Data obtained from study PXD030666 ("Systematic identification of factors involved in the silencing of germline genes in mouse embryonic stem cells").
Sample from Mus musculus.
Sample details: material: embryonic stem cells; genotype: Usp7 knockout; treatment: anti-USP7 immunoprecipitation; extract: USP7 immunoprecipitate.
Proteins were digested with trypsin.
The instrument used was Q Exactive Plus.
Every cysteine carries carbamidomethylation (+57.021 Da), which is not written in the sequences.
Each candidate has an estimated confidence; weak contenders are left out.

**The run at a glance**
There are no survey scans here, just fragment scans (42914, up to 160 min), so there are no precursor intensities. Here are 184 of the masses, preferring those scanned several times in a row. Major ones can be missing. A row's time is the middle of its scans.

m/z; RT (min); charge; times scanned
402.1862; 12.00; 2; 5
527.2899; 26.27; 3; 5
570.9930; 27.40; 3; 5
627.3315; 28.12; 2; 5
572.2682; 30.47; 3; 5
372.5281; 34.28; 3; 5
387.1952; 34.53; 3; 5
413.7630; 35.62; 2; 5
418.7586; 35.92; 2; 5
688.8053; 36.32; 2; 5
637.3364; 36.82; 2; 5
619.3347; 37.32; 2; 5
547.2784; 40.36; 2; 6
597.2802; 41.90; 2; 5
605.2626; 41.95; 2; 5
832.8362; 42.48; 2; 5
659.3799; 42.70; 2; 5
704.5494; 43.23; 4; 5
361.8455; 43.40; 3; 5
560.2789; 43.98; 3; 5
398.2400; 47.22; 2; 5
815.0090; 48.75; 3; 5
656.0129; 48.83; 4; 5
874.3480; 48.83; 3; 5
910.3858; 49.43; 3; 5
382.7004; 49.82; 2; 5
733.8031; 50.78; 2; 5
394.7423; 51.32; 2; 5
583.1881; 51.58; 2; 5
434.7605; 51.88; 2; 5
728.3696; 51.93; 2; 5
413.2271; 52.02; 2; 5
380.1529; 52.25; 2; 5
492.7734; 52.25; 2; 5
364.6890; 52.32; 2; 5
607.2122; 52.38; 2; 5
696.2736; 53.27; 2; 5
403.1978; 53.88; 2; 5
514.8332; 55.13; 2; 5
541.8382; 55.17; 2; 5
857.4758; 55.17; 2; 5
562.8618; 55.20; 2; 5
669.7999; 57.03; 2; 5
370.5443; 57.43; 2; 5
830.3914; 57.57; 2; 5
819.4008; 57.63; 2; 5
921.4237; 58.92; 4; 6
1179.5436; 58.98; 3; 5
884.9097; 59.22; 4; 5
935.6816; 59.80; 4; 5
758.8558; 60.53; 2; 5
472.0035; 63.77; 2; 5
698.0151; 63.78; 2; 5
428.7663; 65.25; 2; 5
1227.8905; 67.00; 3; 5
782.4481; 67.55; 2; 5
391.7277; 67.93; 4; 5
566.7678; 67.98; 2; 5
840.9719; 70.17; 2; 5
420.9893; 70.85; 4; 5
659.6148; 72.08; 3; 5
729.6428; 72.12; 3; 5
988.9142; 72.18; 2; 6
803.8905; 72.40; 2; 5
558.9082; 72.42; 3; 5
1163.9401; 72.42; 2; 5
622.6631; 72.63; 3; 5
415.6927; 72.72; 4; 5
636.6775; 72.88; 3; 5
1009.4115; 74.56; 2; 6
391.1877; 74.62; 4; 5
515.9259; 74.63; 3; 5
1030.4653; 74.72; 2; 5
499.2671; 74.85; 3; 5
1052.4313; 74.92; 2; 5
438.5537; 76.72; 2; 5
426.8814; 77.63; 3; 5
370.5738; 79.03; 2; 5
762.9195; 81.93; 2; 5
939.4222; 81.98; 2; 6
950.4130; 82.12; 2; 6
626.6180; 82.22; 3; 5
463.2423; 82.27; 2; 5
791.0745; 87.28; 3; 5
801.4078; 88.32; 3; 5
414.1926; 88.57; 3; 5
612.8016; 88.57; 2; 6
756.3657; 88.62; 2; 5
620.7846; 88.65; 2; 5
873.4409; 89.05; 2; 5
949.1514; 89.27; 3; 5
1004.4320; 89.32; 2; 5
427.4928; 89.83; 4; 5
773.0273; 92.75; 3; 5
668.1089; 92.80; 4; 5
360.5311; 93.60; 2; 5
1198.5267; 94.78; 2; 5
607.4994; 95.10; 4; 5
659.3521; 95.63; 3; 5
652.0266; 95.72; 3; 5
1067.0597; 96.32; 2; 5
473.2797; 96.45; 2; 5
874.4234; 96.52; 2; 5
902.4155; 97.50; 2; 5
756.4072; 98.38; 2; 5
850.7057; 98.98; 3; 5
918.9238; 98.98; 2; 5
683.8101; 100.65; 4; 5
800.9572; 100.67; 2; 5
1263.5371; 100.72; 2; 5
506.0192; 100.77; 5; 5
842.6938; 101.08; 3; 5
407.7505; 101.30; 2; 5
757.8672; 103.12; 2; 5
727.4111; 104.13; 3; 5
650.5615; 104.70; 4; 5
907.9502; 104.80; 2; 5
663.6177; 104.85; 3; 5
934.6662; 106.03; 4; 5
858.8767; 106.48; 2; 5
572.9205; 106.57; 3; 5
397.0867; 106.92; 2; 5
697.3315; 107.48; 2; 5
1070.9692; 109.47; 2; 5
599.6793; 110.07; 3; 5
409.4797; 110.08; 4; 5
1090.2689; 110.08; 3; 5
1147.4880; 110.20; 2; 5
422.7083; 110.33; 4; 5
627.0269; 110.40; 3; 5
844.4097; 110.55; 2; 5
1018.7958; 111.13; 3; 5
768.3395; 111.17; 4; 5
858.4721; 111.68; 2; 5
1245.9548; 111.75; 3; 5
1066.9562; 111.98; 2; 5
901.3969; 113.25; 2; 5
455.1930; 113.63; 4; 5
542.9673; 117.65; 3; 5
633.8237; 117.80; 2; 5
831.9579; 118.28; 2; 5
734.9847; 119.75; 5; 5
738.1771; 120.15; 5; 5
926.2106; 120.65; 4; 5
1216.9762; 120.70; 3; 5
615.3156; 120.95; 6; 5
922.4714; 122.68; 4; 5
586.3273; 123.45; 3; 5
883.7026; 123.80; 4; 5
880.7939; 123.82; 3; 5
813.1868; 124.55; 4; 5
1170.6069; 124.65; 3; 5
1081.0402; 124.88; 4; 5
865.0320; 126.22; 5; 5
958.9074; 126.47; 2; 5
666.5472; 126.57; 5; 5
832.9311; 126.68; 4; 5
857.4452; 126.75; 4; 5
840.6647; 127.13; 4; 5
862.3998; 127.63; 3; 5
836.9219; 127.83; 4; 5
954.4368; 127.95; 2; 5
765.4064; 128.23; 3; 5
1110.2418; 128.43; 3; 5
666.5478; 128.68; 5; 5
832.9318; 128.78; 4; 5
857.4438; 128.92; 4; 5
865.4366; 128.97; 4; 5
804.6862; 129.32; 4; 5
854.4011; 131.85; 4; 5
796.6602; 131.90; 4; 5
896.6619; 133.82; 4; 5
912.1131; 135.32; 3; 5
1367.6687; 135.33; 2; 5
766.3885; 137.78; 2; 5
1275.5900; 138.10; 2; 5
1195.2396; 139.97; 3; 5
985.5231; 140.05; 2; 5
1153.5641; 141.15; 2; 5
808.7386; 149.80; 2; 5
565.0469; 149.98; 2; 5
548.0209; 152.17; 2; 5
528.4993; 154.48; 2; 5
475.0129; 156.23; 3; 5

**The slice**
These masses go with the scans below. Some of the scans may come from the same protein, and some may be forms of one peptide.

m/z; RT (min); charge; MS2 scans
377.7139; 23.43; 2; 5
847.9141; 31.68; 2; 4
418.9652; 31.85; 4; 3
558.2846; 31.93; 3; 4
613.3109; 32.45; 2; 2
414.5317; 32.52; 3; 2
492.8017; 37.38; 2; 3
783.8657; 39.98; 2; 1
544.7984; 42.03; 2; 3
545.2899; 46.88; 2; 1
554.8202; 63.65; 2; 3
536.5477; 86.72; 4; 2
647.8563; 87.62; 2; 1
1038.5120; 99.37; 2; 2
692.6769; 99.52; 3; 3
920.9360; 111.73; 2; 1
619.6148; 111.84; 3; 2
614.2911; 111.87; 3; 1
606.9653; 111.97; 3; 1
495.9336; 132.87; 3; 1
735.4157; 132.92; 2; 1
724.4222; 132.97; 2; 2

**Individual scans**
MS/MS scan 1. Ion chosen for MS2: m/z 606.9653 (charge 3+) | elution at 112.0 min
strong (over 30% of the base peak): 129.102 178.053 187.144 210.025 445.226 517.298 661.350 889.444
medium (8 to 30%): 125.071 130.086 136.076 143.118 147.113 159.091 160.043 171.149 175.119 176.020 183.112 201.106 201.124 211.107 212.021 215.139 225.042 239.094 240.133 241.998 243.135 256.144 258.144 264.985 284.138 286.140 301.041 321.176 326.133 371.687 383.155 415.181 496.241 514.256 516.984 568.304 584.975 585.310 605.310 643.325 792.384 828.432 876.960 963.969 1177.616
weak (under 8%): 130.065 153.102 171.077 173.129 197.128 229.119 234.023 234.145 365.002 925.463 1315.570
Peptide: EVDGLLTSDPMGSPVSSK, very strong
From: Ataxin-2-like protein (Atxn2l, Q7TQH0)
Interpreted peaks: y1 +K (147.11), y2 +S (234.15), y3 +S (321.18), y5 +PV (517.30), y7 +GS (661.35), y8 +M (792.38), y9 +P (889.44), y9(2+) (445.23), b2 +EV (229.12), b5 +DGL (514.26), y1-H2O (129.10), y1-NH3 (130.09), b2-H2O (211.11), b3-H2O (326.13), b4-H2O (383.16), b5-H2O (496.24), a2 (201.12), internal-DGL (286.14)

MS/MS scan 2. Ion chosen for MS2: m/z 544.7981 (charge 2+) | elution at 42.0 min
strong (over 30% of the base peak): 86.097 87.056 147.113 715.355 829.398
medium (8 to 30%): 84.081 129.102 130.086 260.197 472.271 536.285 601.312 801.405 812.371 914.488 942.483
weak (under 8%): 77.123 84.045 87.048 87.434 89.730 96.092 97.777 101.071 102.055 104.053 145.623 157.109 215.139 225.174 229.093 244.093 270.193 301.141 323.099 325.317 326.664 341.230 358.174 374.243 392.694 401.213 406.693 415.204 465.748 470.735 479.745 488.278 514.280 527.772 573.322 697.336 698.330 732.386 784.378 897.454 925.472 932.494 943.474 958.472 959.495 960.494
Peptide: RLAMENNIK, very strong
From: Lipoamide acyltransferase component of branched-chain alpha-keto acid dehydrogenase complex, mitochondrial (Dbt, P53395)
Interpreted peaks: y1 +K (147.11), y2 +I (260.20), y3 +N (374.24), y4 +N (488.28), y8 (932.49), b2 +RL (270.19), b3 +A (341.23), b4 +M (472.27), b5 +E (601.31), b6 +N (715.36), b7 +N (829.40), b7(2+) (415.20), b8 +I (942.48), y1-H2O (129.10), y1-NH3 (130.09), b6-NH3 (698.33), b7-NH3 (812.37), b7-NH3(2+) (406.69), a5 (573.32), a7 (801.41), a8 (914.49), precursor-NH3(2+) (536.29), internal-NN (229.09), internal-EN (244.09), immonium E-H2O (84.05), immonium K-NH3 (84.08), immonium L/I (86.10), immonium N (87.06), immonium E (102.06), immonium M (104.05)

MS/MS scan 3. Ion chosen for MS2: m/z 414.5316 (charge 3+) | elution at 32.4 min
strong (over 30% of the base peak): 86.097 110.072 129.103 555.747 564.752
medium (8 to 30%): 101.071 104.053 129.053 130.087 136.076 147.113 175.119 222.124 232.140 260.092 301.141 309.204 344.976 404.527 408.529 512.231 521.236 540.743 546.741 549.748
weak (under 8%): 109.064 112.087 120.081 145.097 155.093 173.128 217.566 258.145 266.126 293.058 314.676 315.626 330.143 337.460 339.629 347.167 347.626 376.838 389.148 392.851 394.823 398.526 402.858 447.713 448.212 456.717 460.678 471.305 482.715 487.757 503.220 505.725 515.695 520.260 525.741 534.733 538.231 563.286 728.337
Peptide: unidentified

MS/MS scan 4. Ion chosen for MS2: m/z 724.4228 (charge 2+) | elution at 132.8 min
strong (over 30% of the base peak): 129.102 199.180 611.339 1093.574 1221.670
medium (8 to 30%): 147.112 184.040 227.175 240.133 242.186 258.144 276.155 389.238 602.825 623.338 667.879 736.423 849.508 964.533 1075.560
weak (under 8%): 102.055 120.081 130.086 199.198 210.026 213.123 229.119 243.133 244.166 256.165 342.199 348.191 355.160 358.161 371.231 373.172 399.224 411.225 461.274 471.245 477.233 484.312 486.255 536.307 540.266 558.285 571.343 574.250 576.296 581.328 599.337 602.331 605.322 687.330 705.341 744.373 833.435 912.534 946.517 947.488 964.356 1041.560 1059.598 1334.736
Peptide: ILKEDILSFLEK, very strong
From: Lipoamide acyltransferase component of branched-chain alpha-keto acid dehydrogenase complex, mitochondrial (Dbt, P53395)
Interpreted peaks: y1 +K (147.11), y2 +E (276.16), y3 +L (389.24), y4 +F (536.31), y5 +S (623.34), y6 +L (736.42), y7 +I (849.51), y8 +D (964.53), y9 +E (1093.57), y10 +K (1221.67), y10(2+) (611.34), y11(2+) +L (667.88), b2 +IL (227.18), b4 +KE (484.31), b5 +D (599.34), b8 +ILS (912.53), b9 +F (1059.60), y1-H2O (129.10), y1-NH3 (130.09), y2-H2O (258.14), y3-H2O (371.23), y5-H2O (605.32), y8-H2O (946.52), y9-H2O (1075.56), y10-H2O(2+) (602.33), y10-NH3(2+) (602.83), b5-H2O (581.33), a2 (199.18), a5 (571.34), internal-DI (229.12), internal-LK (242.19), internal-LE (243.13), internal-DIL (342.20), internal-LSF (348.19), internal-KED-H2O (355.16), internal-EDI (358.16), internal-KED (373.17), internal-ILSF (461.27), internal-EDIL (471.25), internal-SFLE (477.23), internal-LKED (486.26), immonium E (102.06), immonium F (120.08)

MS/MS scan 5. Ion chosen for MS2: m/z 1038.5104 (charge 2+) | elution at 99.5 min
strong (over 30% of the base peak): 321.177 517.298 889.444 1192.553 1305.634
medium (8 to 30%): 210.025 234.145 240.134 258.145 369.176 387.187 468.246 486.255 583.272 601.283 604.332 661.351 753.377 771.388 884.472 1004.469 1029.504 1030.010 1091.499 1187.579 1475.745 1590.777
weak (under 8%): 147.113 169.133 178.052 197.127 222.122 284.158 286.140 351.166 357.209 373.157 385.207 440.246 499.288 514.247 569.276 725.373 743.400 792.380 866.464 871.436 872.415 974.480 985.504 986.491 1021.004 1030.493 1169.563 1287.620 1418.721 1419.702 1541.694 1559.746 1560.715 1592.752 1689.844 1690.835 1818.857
Compared with scan 1, this peptide measures about 257.13 Da heavier. Shared peaks include scan 1's y1, y2, y3, y5, y7 and y9. Moved by the same mass: scan 1's b2 to 486.26 (b4 here), b5 to 771.39 (b7 here).
Peptide: EKEVDGLLTSDPMGSPVSSK, very strong
From: Ataxin-2-like protein (Atxn2l, Q7TQH0)
Interpreted peaks: y1 +K (147.11), y2 +S (234.15), y3 +S (321.18), y5 +PV (517.30), y6 +S (604.33), y7 +G (661.35), y9 +PM (889.44), y10 +D (1004.47), y11 +S (1091.50), y12 +T (1192.55), y13 +L (1305.63), y14 +L (1418.72), y15 +G (1475.75), y16 +D (1590.78), y17 +V (1689.84), b2 +EK (258.15), b3 +E (387.19), b4 +V (486.26), b5 +D (601.28), b7 +GL (771.39), b8 +L (884.47), b11 +TSD (1187.58), y5-H2O (499.29), y9-H2O (871.44), y9-NH3 (872.42), y13-H2O (1287.62), b2-H2O (240.13), b3-H2O (369.18), b4-H2O (468.25), b5-H2O (583.27), b7-H2O (753.38), b8-H2O (866.46), b11-H2O (1169.56), precursor-H2O(2+) (1029.50), internal-PV-CO (169.13), internal-PV (197.13), internal-DGL (286.14), internal-VDGL (385.21), internal-PMGSPV (569.28), precursor-H2O(2+)+i (1030.01), y17+i (1690.84)

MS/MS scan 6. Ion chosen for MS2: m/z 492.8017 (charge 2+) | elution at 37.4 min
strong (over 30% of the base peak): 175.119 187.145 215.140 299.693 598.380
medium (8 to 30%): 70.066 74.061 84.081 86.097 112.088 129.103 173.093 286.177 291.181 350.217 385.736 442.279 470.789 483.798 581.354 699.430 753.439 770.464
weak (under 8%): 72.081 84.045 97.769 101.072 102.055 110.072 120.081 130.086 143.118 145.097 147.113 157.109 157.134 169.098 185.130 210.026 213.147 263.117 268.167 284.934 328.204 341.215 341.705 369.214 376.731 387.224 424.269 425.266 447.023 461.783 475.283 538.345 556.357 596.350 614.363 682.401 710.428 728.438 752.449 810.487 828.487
Peptide: TLATPAVRR, very strong
From: Lipoamide acyltransferase component of branched-chain alpha-keto acid dehydrogenase complex, mitochondrial (Dbt, P53395)
Interpreted peaks: y1 +R (175.12), y5 (598.38), y5(2+) (299.69), y6 +T (699.43), y6(2+) (350.22), y7 +A (770.46), y7(2+) (385.74), y8(2+) +L (442.28), b2 +TL (215.14), b3 +A (286.18), b4 +T (387.22), b8 (810.49), y1-H2O (157.11), y5-NH3 (581.35), y5-NH3(2+) (291.18), y6-NH3 (682.40), y6-H2O(2+) (341.22), y6-NH3(2+) (341.71), y7-H2O (752.45), y7-NH3 (753.44), y7-H2O(2+) (376.73), b3-H2O (268.17), b4-H2O (369.21), a1 (74.06), a2 (187.15), precursor-H2O(2+) (483.80), internal-AT-CO (145.10), internal-LA-CO (157.13), internal-PA (169.10), internal-AT (173.09), internal-LA (185.13), internal-PAVR (424.27), immonium P (70.07), immonium V (72.08), immonium L/I (86.10), immonium R-NH3 (112.09)

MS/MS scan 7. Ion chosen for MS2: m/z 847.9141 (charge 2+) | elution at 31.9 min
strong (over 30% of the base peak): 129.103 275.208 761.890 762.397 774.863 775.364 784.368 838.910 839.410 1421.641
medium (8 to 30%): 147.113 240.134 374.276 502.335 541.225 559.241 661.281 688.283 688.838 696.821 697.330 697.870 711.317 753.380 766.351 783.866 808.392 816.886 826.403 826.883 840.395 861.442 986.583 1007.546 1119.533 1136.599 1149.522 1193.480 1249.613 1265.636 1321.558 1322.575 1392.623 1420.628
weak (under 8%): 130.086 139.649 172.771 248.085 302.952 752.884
Peptide: GDEKEEGPVTEQVKK and a sodium ion in place of a proton (+21.982 Da), position not fixed by the fragments, strong
From: Ataxin-2-like protein (Atxn2l, Q7TQH0)
Interpreted peaks: y1 +K (147.11), y2 +K (275.21), y3 +V (374.28), y4 +Q (502.34), y9 (1007.55), y10 +E (1136.60), y11 +E (1265.64), y13(2+) +EK (761.89), b5 (559.24), b6 +E (688.28), b12 (1321.56), b12(2+) (661.28), b13 +V (1420.63), b14(2+) +K (774.86), y1-H2O (129.10), y1-NH3 (130.09), y13-H2O(2+) (752.88), y13-NH3(2+) (753.38), b5-H2O (541.23), b14-NH3(2+) (766.35), a13 (1392.62), precursor-H2O(2+) (838.91), y13(2+)+i (762.40), b14(2+)+i (775.36), precursor-H2O(2+)+i (839.41), b13+i (1421.64)

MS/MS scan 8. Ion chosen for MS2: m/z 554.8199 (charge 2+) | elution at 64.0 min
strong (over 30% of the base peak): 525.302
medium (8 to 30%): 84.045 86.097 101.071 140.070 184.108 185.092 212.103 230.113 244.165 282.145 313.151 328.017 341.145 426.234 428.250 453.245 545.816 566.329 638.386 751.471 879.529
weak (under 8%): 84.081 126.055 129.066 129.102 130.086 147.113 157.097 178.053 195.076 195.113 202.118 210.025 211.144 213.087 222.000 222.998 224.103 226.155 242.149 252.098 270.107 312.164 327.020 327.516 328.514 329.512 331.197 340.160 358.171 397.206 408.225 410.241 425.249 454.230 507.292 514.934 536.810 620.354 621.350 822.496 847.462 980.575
Peptide: QTGAILPPSPK, very strong
From: Lipoamide acyltransferase component of branched-chain alpha-keto acid dehydrogenase complex, mitochondrial (Dbt, P53395)
Interpreted peaks: y1 +K (147.11), y2 +P (244.17), y3 +S (331.20), y4 +P (428.25), y5 +P (525.30), y6 +L (638.39), y7 +I (751.47), y9 +GA (879.53), y10 +T (980.58), b2 +QT (230.11), b4 +GA (358.17), y1-H2O (129.10), y1-NH3 (130.09), y2-H2O (226.16), y4-H2O (410.24), y5-H2O (507.29), b2-H2O (212.10), b2-NH3 (213.09), b3-NH3 (270.11), b4-H2O (340.16), b4-NH3 (341.15), b5-H2O (453.25), b5-NH3 (454.23), b6-H2O (566.33), b9-H2O (847.46), a1 (101.07), a2 (202.12), precursor-H2O(2+) (545.82), internal-GA (129.07), internal-PS-CO (157.10), internal-PS (185.09), internal-PP (195.11), internal-LP (211.14), internal-GAI (242.15), internal-PPS (282.15), immonium Q-NH3 (84.05), immonium K-NH3 (84.08), immonium L/I (86.10)

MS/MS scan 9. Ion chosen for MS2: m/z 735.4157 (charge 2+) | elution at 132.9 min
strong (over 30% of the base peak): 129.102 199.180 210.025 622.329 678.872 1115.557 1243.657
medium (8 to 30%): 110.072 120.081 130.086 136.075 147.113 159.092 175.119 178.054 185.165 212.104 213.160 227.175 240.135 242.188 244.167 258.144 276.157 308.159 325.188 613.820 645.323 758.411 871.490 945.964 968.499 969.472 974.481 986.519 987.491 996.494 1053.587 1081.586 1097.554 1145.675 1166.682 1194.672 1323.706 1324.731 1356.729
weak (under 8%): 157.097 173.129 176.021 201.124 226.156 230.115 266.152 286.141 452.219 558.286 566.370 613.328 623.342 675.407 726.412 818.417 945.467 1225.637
Peptide: no peptide assigned

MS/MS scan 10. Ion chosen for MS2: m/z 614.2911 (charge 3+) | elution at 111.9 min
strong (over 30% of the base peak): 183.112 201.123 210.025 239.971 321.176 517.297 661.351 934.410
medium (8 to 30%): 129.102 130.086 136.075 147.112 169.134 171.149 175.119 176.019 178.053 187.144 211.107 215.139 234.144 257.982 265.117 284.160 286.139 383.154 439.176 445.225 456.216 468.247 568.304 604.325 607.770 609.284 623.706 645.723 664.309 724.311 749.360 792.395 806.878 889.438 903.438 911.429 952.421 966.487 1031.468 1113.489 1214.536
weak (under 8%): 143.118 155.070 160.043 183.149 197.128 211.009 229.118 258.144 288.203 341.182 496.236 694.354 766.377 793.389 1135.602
Compared with scan 1, the neutral mass is about 21.98 Da heavier. Recurring here: that scan's y1, y2, y3, y5, y7, y8, y9 and y9(2+).
Peptide: EVDGLLTSDPMGSPVSSK + a sodium ion in place of a proton (+21.982 Da) (site open), strong
From: Ataxin-2-like protein (Atxn2l, Q7TQH0)
Interpreted peaks: y1 +K (147.11), y2 +S (234.14), y3 +S (321.18), y5 +PV (517.30), y6 +S (604.33), y7 +G (661.35), y8 +M (792.40), y9 +P (889.44), y9(2+) (445.23), y11 +SD[Cation:Na] (1113.49), y12 +T (1214.54), y12(2+) (607.77), y13(2+) +L (664.31), y15(2+) +GL (749.36), y16(2+) +D (806.88), b2 +EV (229.12), b9 (952.42), y1-H2O (129.10), y1-NH3 (130.09), b2-H2O (211.11), b4-H2O (383.15), b5-H2O (496.24), b9-H2O (934.41), b10-H2O (1031.47), a2 (201.12), internal-PV-CO (169.13), internal-LT-CO (187.14), internal-PV (197.13), internal-LT (215.14), internal-SPV (284.16), internal-DGL (286.14), internal-GSPV (341.18), internal-LTSD[Cation:Na] (439.18)

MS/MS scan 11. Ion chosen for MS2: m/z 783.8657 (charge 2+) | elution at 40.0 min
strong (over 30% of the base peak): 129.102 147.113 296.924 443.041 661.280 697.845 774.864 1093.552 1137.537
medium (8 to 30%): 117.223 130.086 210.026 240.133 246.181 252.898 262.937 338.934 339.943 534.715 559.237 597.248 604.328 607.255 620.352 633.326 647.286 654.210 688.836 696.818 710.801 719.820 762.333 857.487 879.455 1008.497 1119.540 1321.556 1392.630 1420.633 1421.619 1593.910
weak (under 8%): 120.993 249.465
Relative to scan 7, this peptide measures about 128.10 Da lighter. Recurring here: that scan's b5, b12, b12(2+), b13 and y1. Shifted by that mass, divided by the ion's charge: that scan's b14(2+) to 710.80 (b13(2+) here), y3 to 246.18 (y2 here), y10 to 1008.50 (y9 here), y11 to 1137.54 (y10 here), y13(2+) to 697.85 (y12(2+) here).
Peptide: GDEKEEGPVTEQVK plus a sodium ion in place of a proton (+21.982 Da), site not determined, strong
From: Ataxin-2-like protein (Atxn2l, Q7TQH0)
Interpreted peaks: y1 +K (147.11), y2 +V (246.18), y5 +TEQ (604.33), y8 +GPV (857.49), y9 +E[Cation:Na] (1008.50), y10 +E (1137.54), y11(2+) +K (633.33), y12(2+) +E (697.85), b5 (559.24), b11(2+) (597.25), b12 +Q (1321.56), b12(2+) (661.28), b13 +V (1420.63), b13(2+) (710.80), y1-H2O (129.10), y1-NH3 (130.09), y10-H2O (1119.54), y12-H2O(2+) (688.84), a13 (1392.63), precursor-H2O(2+) (774.86)

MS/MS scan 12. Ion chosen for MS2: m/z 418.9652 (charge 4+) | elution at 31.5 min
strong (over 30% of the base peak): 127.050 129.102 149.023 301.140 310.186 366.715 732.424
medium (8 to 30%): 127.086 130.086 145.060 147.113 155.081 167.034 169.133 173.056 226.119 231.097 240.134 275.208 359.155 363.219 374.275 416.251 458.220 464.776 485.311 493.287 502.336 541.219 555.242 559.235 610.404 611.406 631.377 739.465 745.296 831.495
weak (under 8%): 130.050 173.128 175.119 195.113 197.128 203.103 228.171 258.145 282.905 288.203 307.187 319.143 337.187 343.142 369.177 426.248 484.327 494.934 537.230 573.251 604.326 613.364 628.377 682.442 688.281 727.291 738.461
Relative to scan 7, this peptide measures about 21.98 Da lighter. Shared peaks include scan 7's b5, b6, y1, y2, y3 and y4.
Peptide: GDEKEEGPVTEQVKK, very strong
From: Ataxin-2-like protein (Atxn2l, Q7TQH0)
Interpreted peaks: y1 +K (147.11), y2 +K (275.21), y3 +V (374.28), y4 +Q (502.34), y5 +E (631.38), y6 +T (732.42), y6(2+) (366.72), y7 +V (831.50), y7(2+) (416.25), y8(2+) +P (464.78), y8(3+) (310.19), y9(2+) +G (493.29), b2 +GD (173.06), b5 +EKE (559.24), b6 +E (688.28), b7 +G (745.30), y1-H2O (129.10), y1-NH3 (130.09), y4-H2O (484.33), y4-NH3 (485.31), y5-H2O (613.36), y5-H2O(2+) (307.19), b5-H2O (541.22), b7-H2O (727.29), a2 (145.06), internal-TEQ (359.16)

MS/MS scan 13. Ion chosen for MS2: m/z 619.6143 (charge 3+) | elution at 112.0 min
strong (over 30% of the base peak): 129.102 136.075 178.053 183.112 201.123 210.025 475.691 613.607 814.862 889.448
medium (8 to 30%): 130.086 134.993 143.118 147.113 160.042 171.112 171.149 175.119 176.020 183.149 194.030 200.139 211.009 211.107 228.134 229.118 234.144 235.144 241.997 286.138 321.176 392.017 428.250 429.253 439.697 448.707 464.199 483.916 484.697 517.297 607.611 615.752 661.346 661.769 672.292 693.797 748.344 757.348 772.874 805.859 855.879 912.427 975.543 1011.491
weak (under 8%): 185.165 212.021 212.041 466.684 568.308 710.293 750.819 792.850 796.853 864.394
Compared with scan 1, this peptide measures about 37.95 Da heavier. The peaks in common include that scan's b2, y1, y2, y3, y5, y7 and y9.
Peptide: EVDGLLTSDPMGSPVSSK plus a calcium ion in place of two protons (+37.947 Da), site not determined, strong
From: Ataxin-2-like protein (Atxn2l, Q7TQH0)
Interpreted peaks: y1 +K (147.11), y2 +S (234.14), y3 +S (321.18), y5 +PV (517.30), y7 +GS (661.35), y9 +PM (889.45), y12(2+) +TSD[Cation:Ca] (615.75), y13(2+) +L (672.29), y15(2+) +GL (757.35), y16(2+) +D (814.86), y17(2+) +V (864.39), b2 +EV (229.12), y1-H2O (129.10), y1-NH3 (130.09), y15-H2O(2+) (748.34), y16-H2O(2+) (805.86), y17-NH3(2+) (855.88), b2-H2O (211.11), a2 (201.12), precursor-H2O(3+) (613.61), internal-DGL (286.14)

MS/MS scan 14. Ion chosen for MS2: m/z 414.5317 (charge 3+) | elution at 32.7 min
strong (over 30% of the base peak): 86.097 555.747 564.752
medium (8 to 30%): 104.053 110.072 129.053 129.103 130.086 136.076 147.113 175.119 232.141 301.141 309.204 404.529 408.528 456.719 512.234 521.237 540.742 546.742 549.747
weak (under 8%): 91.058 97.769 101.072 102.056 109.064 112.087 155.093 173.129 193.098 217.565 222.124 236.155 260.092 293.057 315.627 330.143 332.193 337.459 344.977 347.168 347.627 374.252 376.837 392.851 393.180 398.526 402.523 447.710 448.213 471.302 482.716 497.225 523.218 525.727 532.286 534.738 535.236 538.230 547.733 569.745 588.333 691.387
Peptide: LSEVVGSGKDGR with a calcium ion in place of two protons (+37.947 Da) (unlocalised), strong
From: Lipoamide acyltransferase component of branched-chain alpha-keto acid dehydrogenase complex, mitochondrial (Dbt, P53395)
Interpreted peaks: y1 +R (175.12), y2 +G (232.14), y3 +D (347.17), y5 +GK (532.29), y10(2+) (521.24), y11(2+) +S (564.75), y11(3+) (376.84), b9(2+) (448.21), y3-NH3 (330.14), y10-H2O(2+) (512.23), y11-H2O(2+) (555.75), b11-NH3(2+) (525.73), a2 (173.13), precursor-H2O(3+) (408.53), immonium L/I (86.10), immonium R-NH3 (112.09)

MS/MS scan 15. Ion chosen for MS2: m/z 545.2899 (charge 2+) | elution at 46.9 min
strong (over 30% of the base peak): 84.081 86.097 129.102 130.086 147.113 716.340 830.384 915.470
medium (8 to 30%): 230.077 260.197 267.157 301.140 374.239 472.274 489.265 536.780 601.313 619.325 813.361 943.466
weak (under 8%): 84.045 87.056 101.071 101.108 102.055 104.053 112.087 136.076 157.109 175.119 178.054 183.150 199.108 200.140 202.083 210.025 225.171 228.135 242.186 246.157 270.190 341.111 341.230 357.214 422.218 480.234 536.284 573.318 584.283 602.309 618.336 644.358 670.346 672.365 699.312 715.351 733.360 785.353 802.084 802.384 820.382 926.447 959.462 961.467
Against scan 2, the neutral mass is about 0.98 Da heavier. Recurring here: that scan's b2, b3, b4, b5, y1, y2 and y3. Shifted by that mass: scan 2's b6 to 716.34, b7 to 830.38, b8 to 943.47, y4 to 489.27.
Peptide: RLAMEN[Deamidated]NIK, very strong
From: Lipoamide acyltransferase component of branched-chain alpha-keto acid dehydrogenase complex, mitochondrial (Dbt, P53395)
Interpreted peaks: y1 +K (147.11), y2 +I (260.20), y3 +N (374.24), y4 +N[Deamidated] (489.27), y7 +AME (820.38), b2 +RL (270.19), b3 +A (341.23), b4 +M (472.27), b5 +E (601.31), b6 +N[Deamidated] (716.34), b7 +N (830.38), b8 +I (943.47), y1-H2O (129.10), y1-NH3 (130.09), y2-H2O (242.19), y3-NH3 (357.21), y7-H2O (802.38), y8-H2O (915.47), b5-NH3 (584.28), b6-NH3 (699.31), b7-NH3 (813.36), b8-NH3 (926.45), a5 (573.32), precursor-H2O(2+) (536.28), precursor-NH3(2+) (536.78), internal-NI-CO (200.14), internal-N[Deamidated]N-CO (202.08), internal-NI (228.14), internal-N[Deamidated]N (230.08), immonium E-H2O (84.05), immonium K-NH3 (84.08), immonium L/I (86.10), immonium N (87.06), immonium K (101.11), immonium E (102.06), immonium M (104.05), immonium R-NH3 (112.09)

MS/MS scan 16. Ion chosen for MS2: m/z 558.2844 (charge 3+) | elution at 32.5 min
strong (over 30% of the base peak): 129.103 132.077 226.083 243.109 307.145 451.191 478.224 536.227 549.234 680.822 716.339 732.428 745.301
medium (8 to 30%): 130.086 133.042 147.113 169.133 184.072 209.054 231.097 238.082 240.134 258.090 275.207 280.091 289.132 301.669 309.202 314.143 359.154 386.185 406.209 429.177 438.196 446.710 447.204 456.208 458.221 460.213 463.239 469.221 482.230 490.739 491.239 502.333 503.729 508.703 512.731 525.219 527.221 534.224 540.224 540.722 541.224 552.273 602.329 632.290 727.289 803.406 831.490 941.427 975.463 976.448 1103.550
The same neutral mass as scan 12, at another charge. The peaks in common include that scan's b7, y1, y2, y4, y6 and y7.
Peptide: GDEKEEGPVTEQVKK, strong
From: Ataxin-2-like protein (Atxn2l, Q7TQH0)
Interpreted peaks: y1 +K (147.11), y2 +K (275.21), y4 +QV (502.33), y6 +TE (732.43), y7 +V (831.49), b7 (745.30), b9 +PV (941.43), y1-H2O (129.10), y1-NH3 (130.09), b5-H2O (541.22), b7-H2O (727.29), b10-H2O(2+) (512.73), precursor-H2O(3+) (552.27)

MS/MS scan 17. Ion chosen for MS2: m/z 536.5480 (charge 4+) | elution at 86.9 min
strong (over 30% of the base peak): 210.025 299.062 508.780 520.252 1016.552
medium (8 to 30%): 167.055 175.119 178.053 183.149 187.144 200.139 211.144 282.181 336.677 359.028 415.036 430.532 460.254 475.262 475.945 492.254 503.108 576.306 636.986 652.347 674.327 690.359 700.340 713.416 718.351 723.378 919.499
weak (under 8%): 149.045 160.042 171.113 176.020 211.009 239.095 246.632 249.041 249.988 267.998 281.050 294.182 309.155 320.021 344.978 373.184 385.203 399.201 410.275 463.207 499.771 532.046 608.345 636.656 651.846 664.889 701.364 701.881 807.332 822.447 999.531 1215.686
Peptide: DRTFPTPIAKPPVFTGKDR, very strong
From: Lipoamide acyltransferase component of branched-chain alpha-keto acid dehydrogenase complex, mitochondrial (Dbt, P53395)
Interpreted peaks: y1 +R (175.12), y4 +GKD (475.26), y5 +T (576.31), y6 +F (723.38), y7 +V (822.45), y8 +P (919.50), y8(2+) (460.25), y9 +P (1016.55), y9(2+) (508.78), y11 +AK (1215.69), y11(2+) (608.35), y12(2+) +I (664.89), y13(2+) +P (713.42), y13(3+) (475.95), b3 +DRT (373.18), b4 +F (520.25), b5(2+) +P (309.16), b6 +T (718.35), b9 +PIA (999.53), y9-H2O(2+) (499.77), b6-H2O (700.34), b7-H2O(2+) (399.20), a4 (492.25), a6 (690.36), precursor-H2O(4+) (532.05), internal-PI-CO (183.15), internal-AK (200.14), internal-PI (211.14), internal-PIA (282.18), internal-PPV (294.18), internal-PIAK (410.28)

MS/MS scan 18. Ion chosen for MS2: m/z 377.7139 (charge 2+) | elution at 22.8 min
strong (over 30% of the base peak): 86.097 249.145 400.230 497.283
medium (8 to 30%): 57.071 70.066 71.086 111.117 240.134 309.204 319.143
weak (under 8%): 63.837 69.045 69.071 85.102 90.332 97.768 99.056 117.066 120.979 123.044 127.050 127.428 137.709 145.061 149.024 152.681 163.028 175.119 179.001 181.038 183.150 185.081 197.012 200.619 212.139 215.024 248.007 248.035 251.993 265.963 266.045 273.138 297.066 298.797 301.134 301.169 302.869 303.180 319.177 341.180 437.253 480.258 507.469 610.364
Peptide: GSLPPQR, very strong
From: Ataxin-2-like protein (Atxn2l, Q7TQH0)
Interpreted peaks: y1 +R (175.12), y2 +Q (303.18), y3 +P (400.23), y4 +P (497.28), y4(2+) (249.15), y5 +L (610.36), b2 +GS (145.06), y4-NH3 (480.26), b2-H2O (127.05), b3-H2O (240.13), a2 (117.07), immonium P (70.07), immonium L/I (86.10)

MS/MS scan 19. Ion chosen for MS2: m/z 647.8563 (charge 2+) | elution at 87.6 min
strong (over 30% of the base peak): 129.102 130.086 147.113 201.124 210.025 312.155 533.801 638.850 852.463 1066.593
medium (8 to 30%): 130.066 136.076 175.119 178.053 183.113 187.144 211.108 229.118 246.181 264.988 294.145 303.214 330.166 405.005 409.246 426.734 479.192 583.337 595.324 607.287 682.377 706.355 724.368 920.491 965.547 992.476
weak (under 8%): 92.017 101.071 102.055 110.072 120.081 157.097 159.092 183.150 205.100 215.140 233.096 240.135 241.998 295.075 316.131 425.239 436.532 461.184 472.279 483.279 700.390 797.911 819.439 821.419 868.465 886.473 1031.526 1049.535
Peptide: EVTIKEWYVK, very strong
From: Lipoamide acyltransferase component of branched-chain alpha-keto acid dehydrogenase complex, mitochondrial (Dbt, P53395)
Interpreted peaks: y1 +K (147.11), y2 +V (246.18), y3 +Y (409.25), y4 +W (595.32), y5 +E (724.37), y6 +K (852.46), y6(2+) (426.73), y7 +I (965.55), y7(2+) (483.28), y8 +T (1066.59), y8(2+) (533.80), y9(2+) +V (583.34), b2 +EV (229.12), b3 +T (330.17), b6 +IKE (700.39), b7 +W (886.47), b8 +Y (1049.54), y1-H2O (129.10), y1-NH3 (130.09), y5-H2O (706.36), b2-H2O (211.11), b3-H2O (312.16), b4-H2O (425.24), b6-H2O (682.38), b7-H2O (868.47), b8-H2O (1031.53), a1 (102.06), a2 (201.12), precursor-H2O(2+) (638.85), internal-TI-CO (187.14), internal-TI (215.14), internal-EW (316.13), internal-EWY-H2O (461.18), internal-TIKE (472.28), internal-EWY (479.19), internal-KEWY (607.29), immonium Y (136.08), immonium W (159.09)

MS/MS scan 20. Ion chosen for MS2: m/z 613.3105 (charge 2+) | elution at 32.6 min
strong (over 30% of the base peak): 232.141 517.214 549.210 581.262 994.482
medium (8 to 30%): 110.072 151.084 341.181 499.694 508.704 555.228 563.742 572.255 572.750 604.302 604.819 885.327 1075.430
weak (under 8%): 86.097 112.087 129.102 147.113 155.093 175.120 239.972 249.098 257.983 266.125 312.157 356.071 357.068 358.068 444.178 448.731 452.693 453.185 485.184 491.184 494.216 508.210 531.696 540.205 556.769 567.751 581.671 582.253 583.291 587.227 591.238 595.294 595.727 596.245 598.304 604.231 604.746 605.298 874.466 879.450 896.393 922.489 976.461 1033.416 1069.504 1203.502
Peptide: unidentified

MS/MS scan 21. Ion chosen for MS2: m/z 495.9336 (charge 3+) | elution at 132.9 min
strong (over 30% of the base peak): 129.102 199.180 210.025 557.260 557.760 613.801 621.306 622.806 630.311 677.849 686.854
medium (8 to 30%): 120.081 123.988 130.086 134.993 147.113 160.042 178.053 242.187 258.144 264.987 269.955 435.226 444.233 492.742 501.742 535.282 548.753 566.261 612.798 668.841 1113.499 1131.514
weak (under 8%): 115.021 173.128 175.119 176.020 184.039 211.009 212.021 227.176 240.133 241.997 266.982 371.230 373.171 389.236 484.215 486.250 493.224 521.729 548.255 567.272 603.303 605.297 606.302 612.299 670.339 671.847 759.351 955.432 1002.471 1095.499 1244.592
Relative to scan 4, this peptide measures about 37.95 Da heavier. The peaks in common include that scan's b2 and y1. Moved by the same mass, divided by the ion's charge: scan 4's y8 to 1002.47, y9 to 1131.51, y10(2+) to 630.31, y11(2+) to 686.85.
Peptide: ILKEDILSFLEK with a calcium ion in place of two protons (+37.947 Da) (unlocalised), strong
From: Lipoamide acyltransferase component of branched-chain alpha-keto acid dehydrogenase complex, mitochondrial (Dbt, P53395)
Interpreted peaks: y1 +K (147.11), y7(2+) (444.23), y8 +D (1002.47), y8(2+) (501.74), y9 +E (1131.51), y9(2+) (566.26), y10(2+) +K (630.31), y11(2+) +L (686.85), b2 +IL (227.18), b11(2+) (670.34), y1-H2O (129.10), y1-NH3 (130.09), y7-H2O(2+) (435.23), y8-H2O(2+) (492.74), y8-NH3(2+) (493.22), y9-H2O (1113.50), y9-H2O(2+) (557.26), y9-NH3(2+) (557.76), y10-H2O(2+) (621.31), y11-H2O(2+) (677.85), a2 (199.18), internal-KE-H2O (240.13), internal-LK (242.19), internal-KE (258.14), internal-LKE (371.23), internal-KED (373.17), internal-LKED (486.25), immonium F (120.08)

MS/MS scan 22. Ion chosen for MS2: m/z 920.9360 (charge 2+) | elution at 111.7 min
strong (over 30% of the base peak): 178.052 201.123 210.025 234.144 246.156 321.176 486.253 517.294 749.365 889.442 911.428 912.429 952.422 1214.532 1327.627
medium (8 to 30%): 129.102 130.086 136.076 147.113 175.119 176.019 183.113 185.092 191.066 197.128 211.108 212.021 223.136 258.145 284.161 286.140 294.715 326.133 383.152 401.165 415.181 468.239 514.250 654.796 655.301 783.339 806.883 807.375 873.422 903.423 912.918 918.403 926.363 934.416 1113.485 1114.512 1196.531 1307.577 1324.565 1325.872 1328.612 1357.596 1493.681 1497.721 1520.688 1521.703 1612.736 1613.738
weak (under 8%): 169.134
The same neutral mass as scan 10, in a different charge state and at about the same time. The peaks in common include scan 10's y2, y3, y5, y9, y11, y12, y15(2+) and y16(2+).
Peptide: EVDGLLTSDPMGSPVSSK, carrying a sodium ion in place of a proton (+21.982 Da) at an undetermined site, strong
From: Ataxin-2-like protein (Atxn2l, Q7TQH0)
Interpreted peaks: y1 +K (147.11), y2 +S (234.14), y3 +S (321.18), y5 +PV (517.29), y9 (889.44), y11 +SD[Cation:Na] (1113.49), y12 +T (1214.53), y15 +GLL (1497.72), y15(2+) (749.37), y16 +D (1612.74), y16(2+) (806.88), b4 (401.17), b5 +L (514.25), b9 (952.42), b13 (1324.57), b15 +PV (1520.69), y1-H2O (129.10), y1-NH3 (130.09), y12-H2O (1196.53), y13-H2O(2+) (655.30), b2-H2O (211.11), b3-H2O (326.13), b4-H2O (383.15), b9-H2O (934.42), a2 (201.12), a5 (486.25), internal-PV-CO (169.13), internal-SP (185.09), internal-PV (197.13), internal-SPV (284.16), internal-DGL (286.14), b15+i (1521.70), y16+i (1613.74)

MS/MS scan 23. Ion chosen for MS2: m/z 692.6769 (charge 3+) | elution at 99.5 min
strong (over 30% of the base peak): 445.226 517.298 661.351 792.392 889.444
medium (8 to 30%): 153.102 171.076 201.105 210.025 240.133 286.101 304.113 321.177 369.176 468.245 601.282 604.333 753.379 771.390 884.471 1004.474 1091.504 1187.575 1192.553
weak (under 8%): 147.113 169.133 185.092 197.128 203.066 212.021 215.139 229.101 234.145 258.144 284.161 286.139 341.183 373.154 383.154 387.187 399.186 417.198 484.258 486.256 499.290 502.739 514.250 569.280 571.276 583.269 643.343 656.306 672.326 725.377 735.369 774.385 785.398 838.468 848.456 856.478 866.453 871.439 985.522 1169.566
Same neutral mass as scan 5, in a different charge state and at about the same time. The peaks in common include scan 5's y3, y5, y6, y7, y9, y10, y11 and y12.
Peptide: EKEVDGLLTSDPMGSPVSSK, very strong
From: Ataxin-2-like protein (Atxn2l, Q7TQH0)
Interpreted peaks: y1 +K (147.11), y2 +S (234.15), y3 +S (321.18), y5 +PV (517.30), y6 +S (604.33), y7 +G (661.35), y8 +M (792.39), y9 +P (889.44), y9(2+) (445.23), y10 +D (1004.47), y10(2+) (502.74), y11 +S (1091.50), y12 +T (1192.55), b2 +EK (258.14), b3 +E (387.19), b4 +V (486.26), b5 +D (601.28), b7 +GL (771.39), b8 +L (884.47), b9 +T (985.52), b11 +SD (1187.58), y5-H2O (499.29), y7-H2O (643.34), y8-H2O (774.39), y9-H2O (871.44), b2-H2O (240.13), b3-H2O (369.18), b3-H2O(2+) (185.09), b4-H2O (468.25), b5-H2O (583.27), b7-H2O (753.38), b9-H2O(2+) (484.26), b11-H2O (1169.57), a8 (856.48), internal-PV-CO (169.13), internal-PV (197.13), internal-PM-CO (201.11), internal-SD (203.07), internal-LT (215.14), internal-PM (229.10), internal-SPV (284.16), internal-TSD-H2O (286.10), internal-DGL (286.14), internal-TSD (304.11), internal-GSPV (341.18), internal-PMGS (373.15), internal-LTSD (417.20)

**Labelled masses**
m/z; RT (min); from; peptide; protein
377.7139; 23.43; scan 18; GSLPPQR; Atxn2l
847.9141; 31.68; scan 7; GDEKEEGPVTEQVKK with a sodium ion in place of a proton (+21.982 Da) (unlocalised); Atxn2l
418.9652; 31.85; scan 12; GDEKEEGPVTEQVKK; Atxn2l
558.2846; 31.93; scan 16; GDEKEEGPVTEQVKK; Atxn2l
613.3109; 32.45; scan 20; unassigned; -
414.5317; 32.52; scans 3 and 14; LSEVVGSGKDGR and a calcium ion in place of two protons (+37.947 Da), position not fixed by the fragments; Dbt
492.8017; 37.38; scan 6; TLATPAVRR; Dbt
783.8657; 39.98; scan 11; GDEKEEGPVTEQVK plus a sodium ion in place of a proton (+21.982 Da), site not determined; Atxn2l
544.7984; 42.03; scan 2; RLAMENNIK; Dbt
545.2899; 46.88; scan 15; RLAMEN[Deamidated]NIK; Dbt
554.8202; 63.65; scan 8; QTGAILPPSPK; Dbt
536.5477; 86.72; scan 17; DRTFPTPIAKPPVFTGKDR; Dbt
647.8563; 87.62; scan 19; EVTIKEWYVK; Dbt
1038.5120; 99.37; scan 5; EKEVDGLLTSDPMGSPVSSK; Atxn2l
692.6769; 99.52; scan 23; EKEVDGLLTSDPMGSPVSSK; Atxn2l
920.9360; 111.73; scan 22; EVDGLLTSDPMGSPVSSK, carrying a sodium ion in place of a proton (+21.982 Da) at an undetermined site; Atxn2l
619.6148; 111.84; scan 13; EVDGLLTSDPMGSPVSSK + a calcium ion in place of two protons (+37.947 Da) (site open); Atxn2l
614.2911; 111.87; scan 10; EVDGLLTSDPMGSPVSSK + a sodium ion in place of a proton (+21.982 Da) (site open); Atxn2l
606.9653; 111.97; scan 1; EVDGLLTSDPMGSPVSSK; Atxn2l
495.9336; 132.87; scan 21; ILKEDILSFLEK and a calcium ion in place of two protons (+37.947 Da), position not fixed by the fragments; Dbt
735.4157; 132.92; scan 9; unassigned; -
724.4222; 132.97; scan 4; ILKEDILSFLEK; Dbt

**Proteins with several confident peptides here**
- Scans 1, 5, 7, 10, 11, 12, 13, 16, 18, 22 and 23: 5 peptides of Ataxin-2-like protein (Atxn2l, Q7TQH0). These scans cover residues 583-602, 645-659 and 752-758 of its 1049 residues.
- Scans 2, 4, 6, 8, 14, 15, 17, 19 and 21: 7 peptides of Lipoamide acyltransferase component of branched-chain alpha-keto acid dehydrogenase complex, mitochondrial (Dbt, P53395). These scans cover residues 78-87, 171-222 and 234-252 of its 482 residues.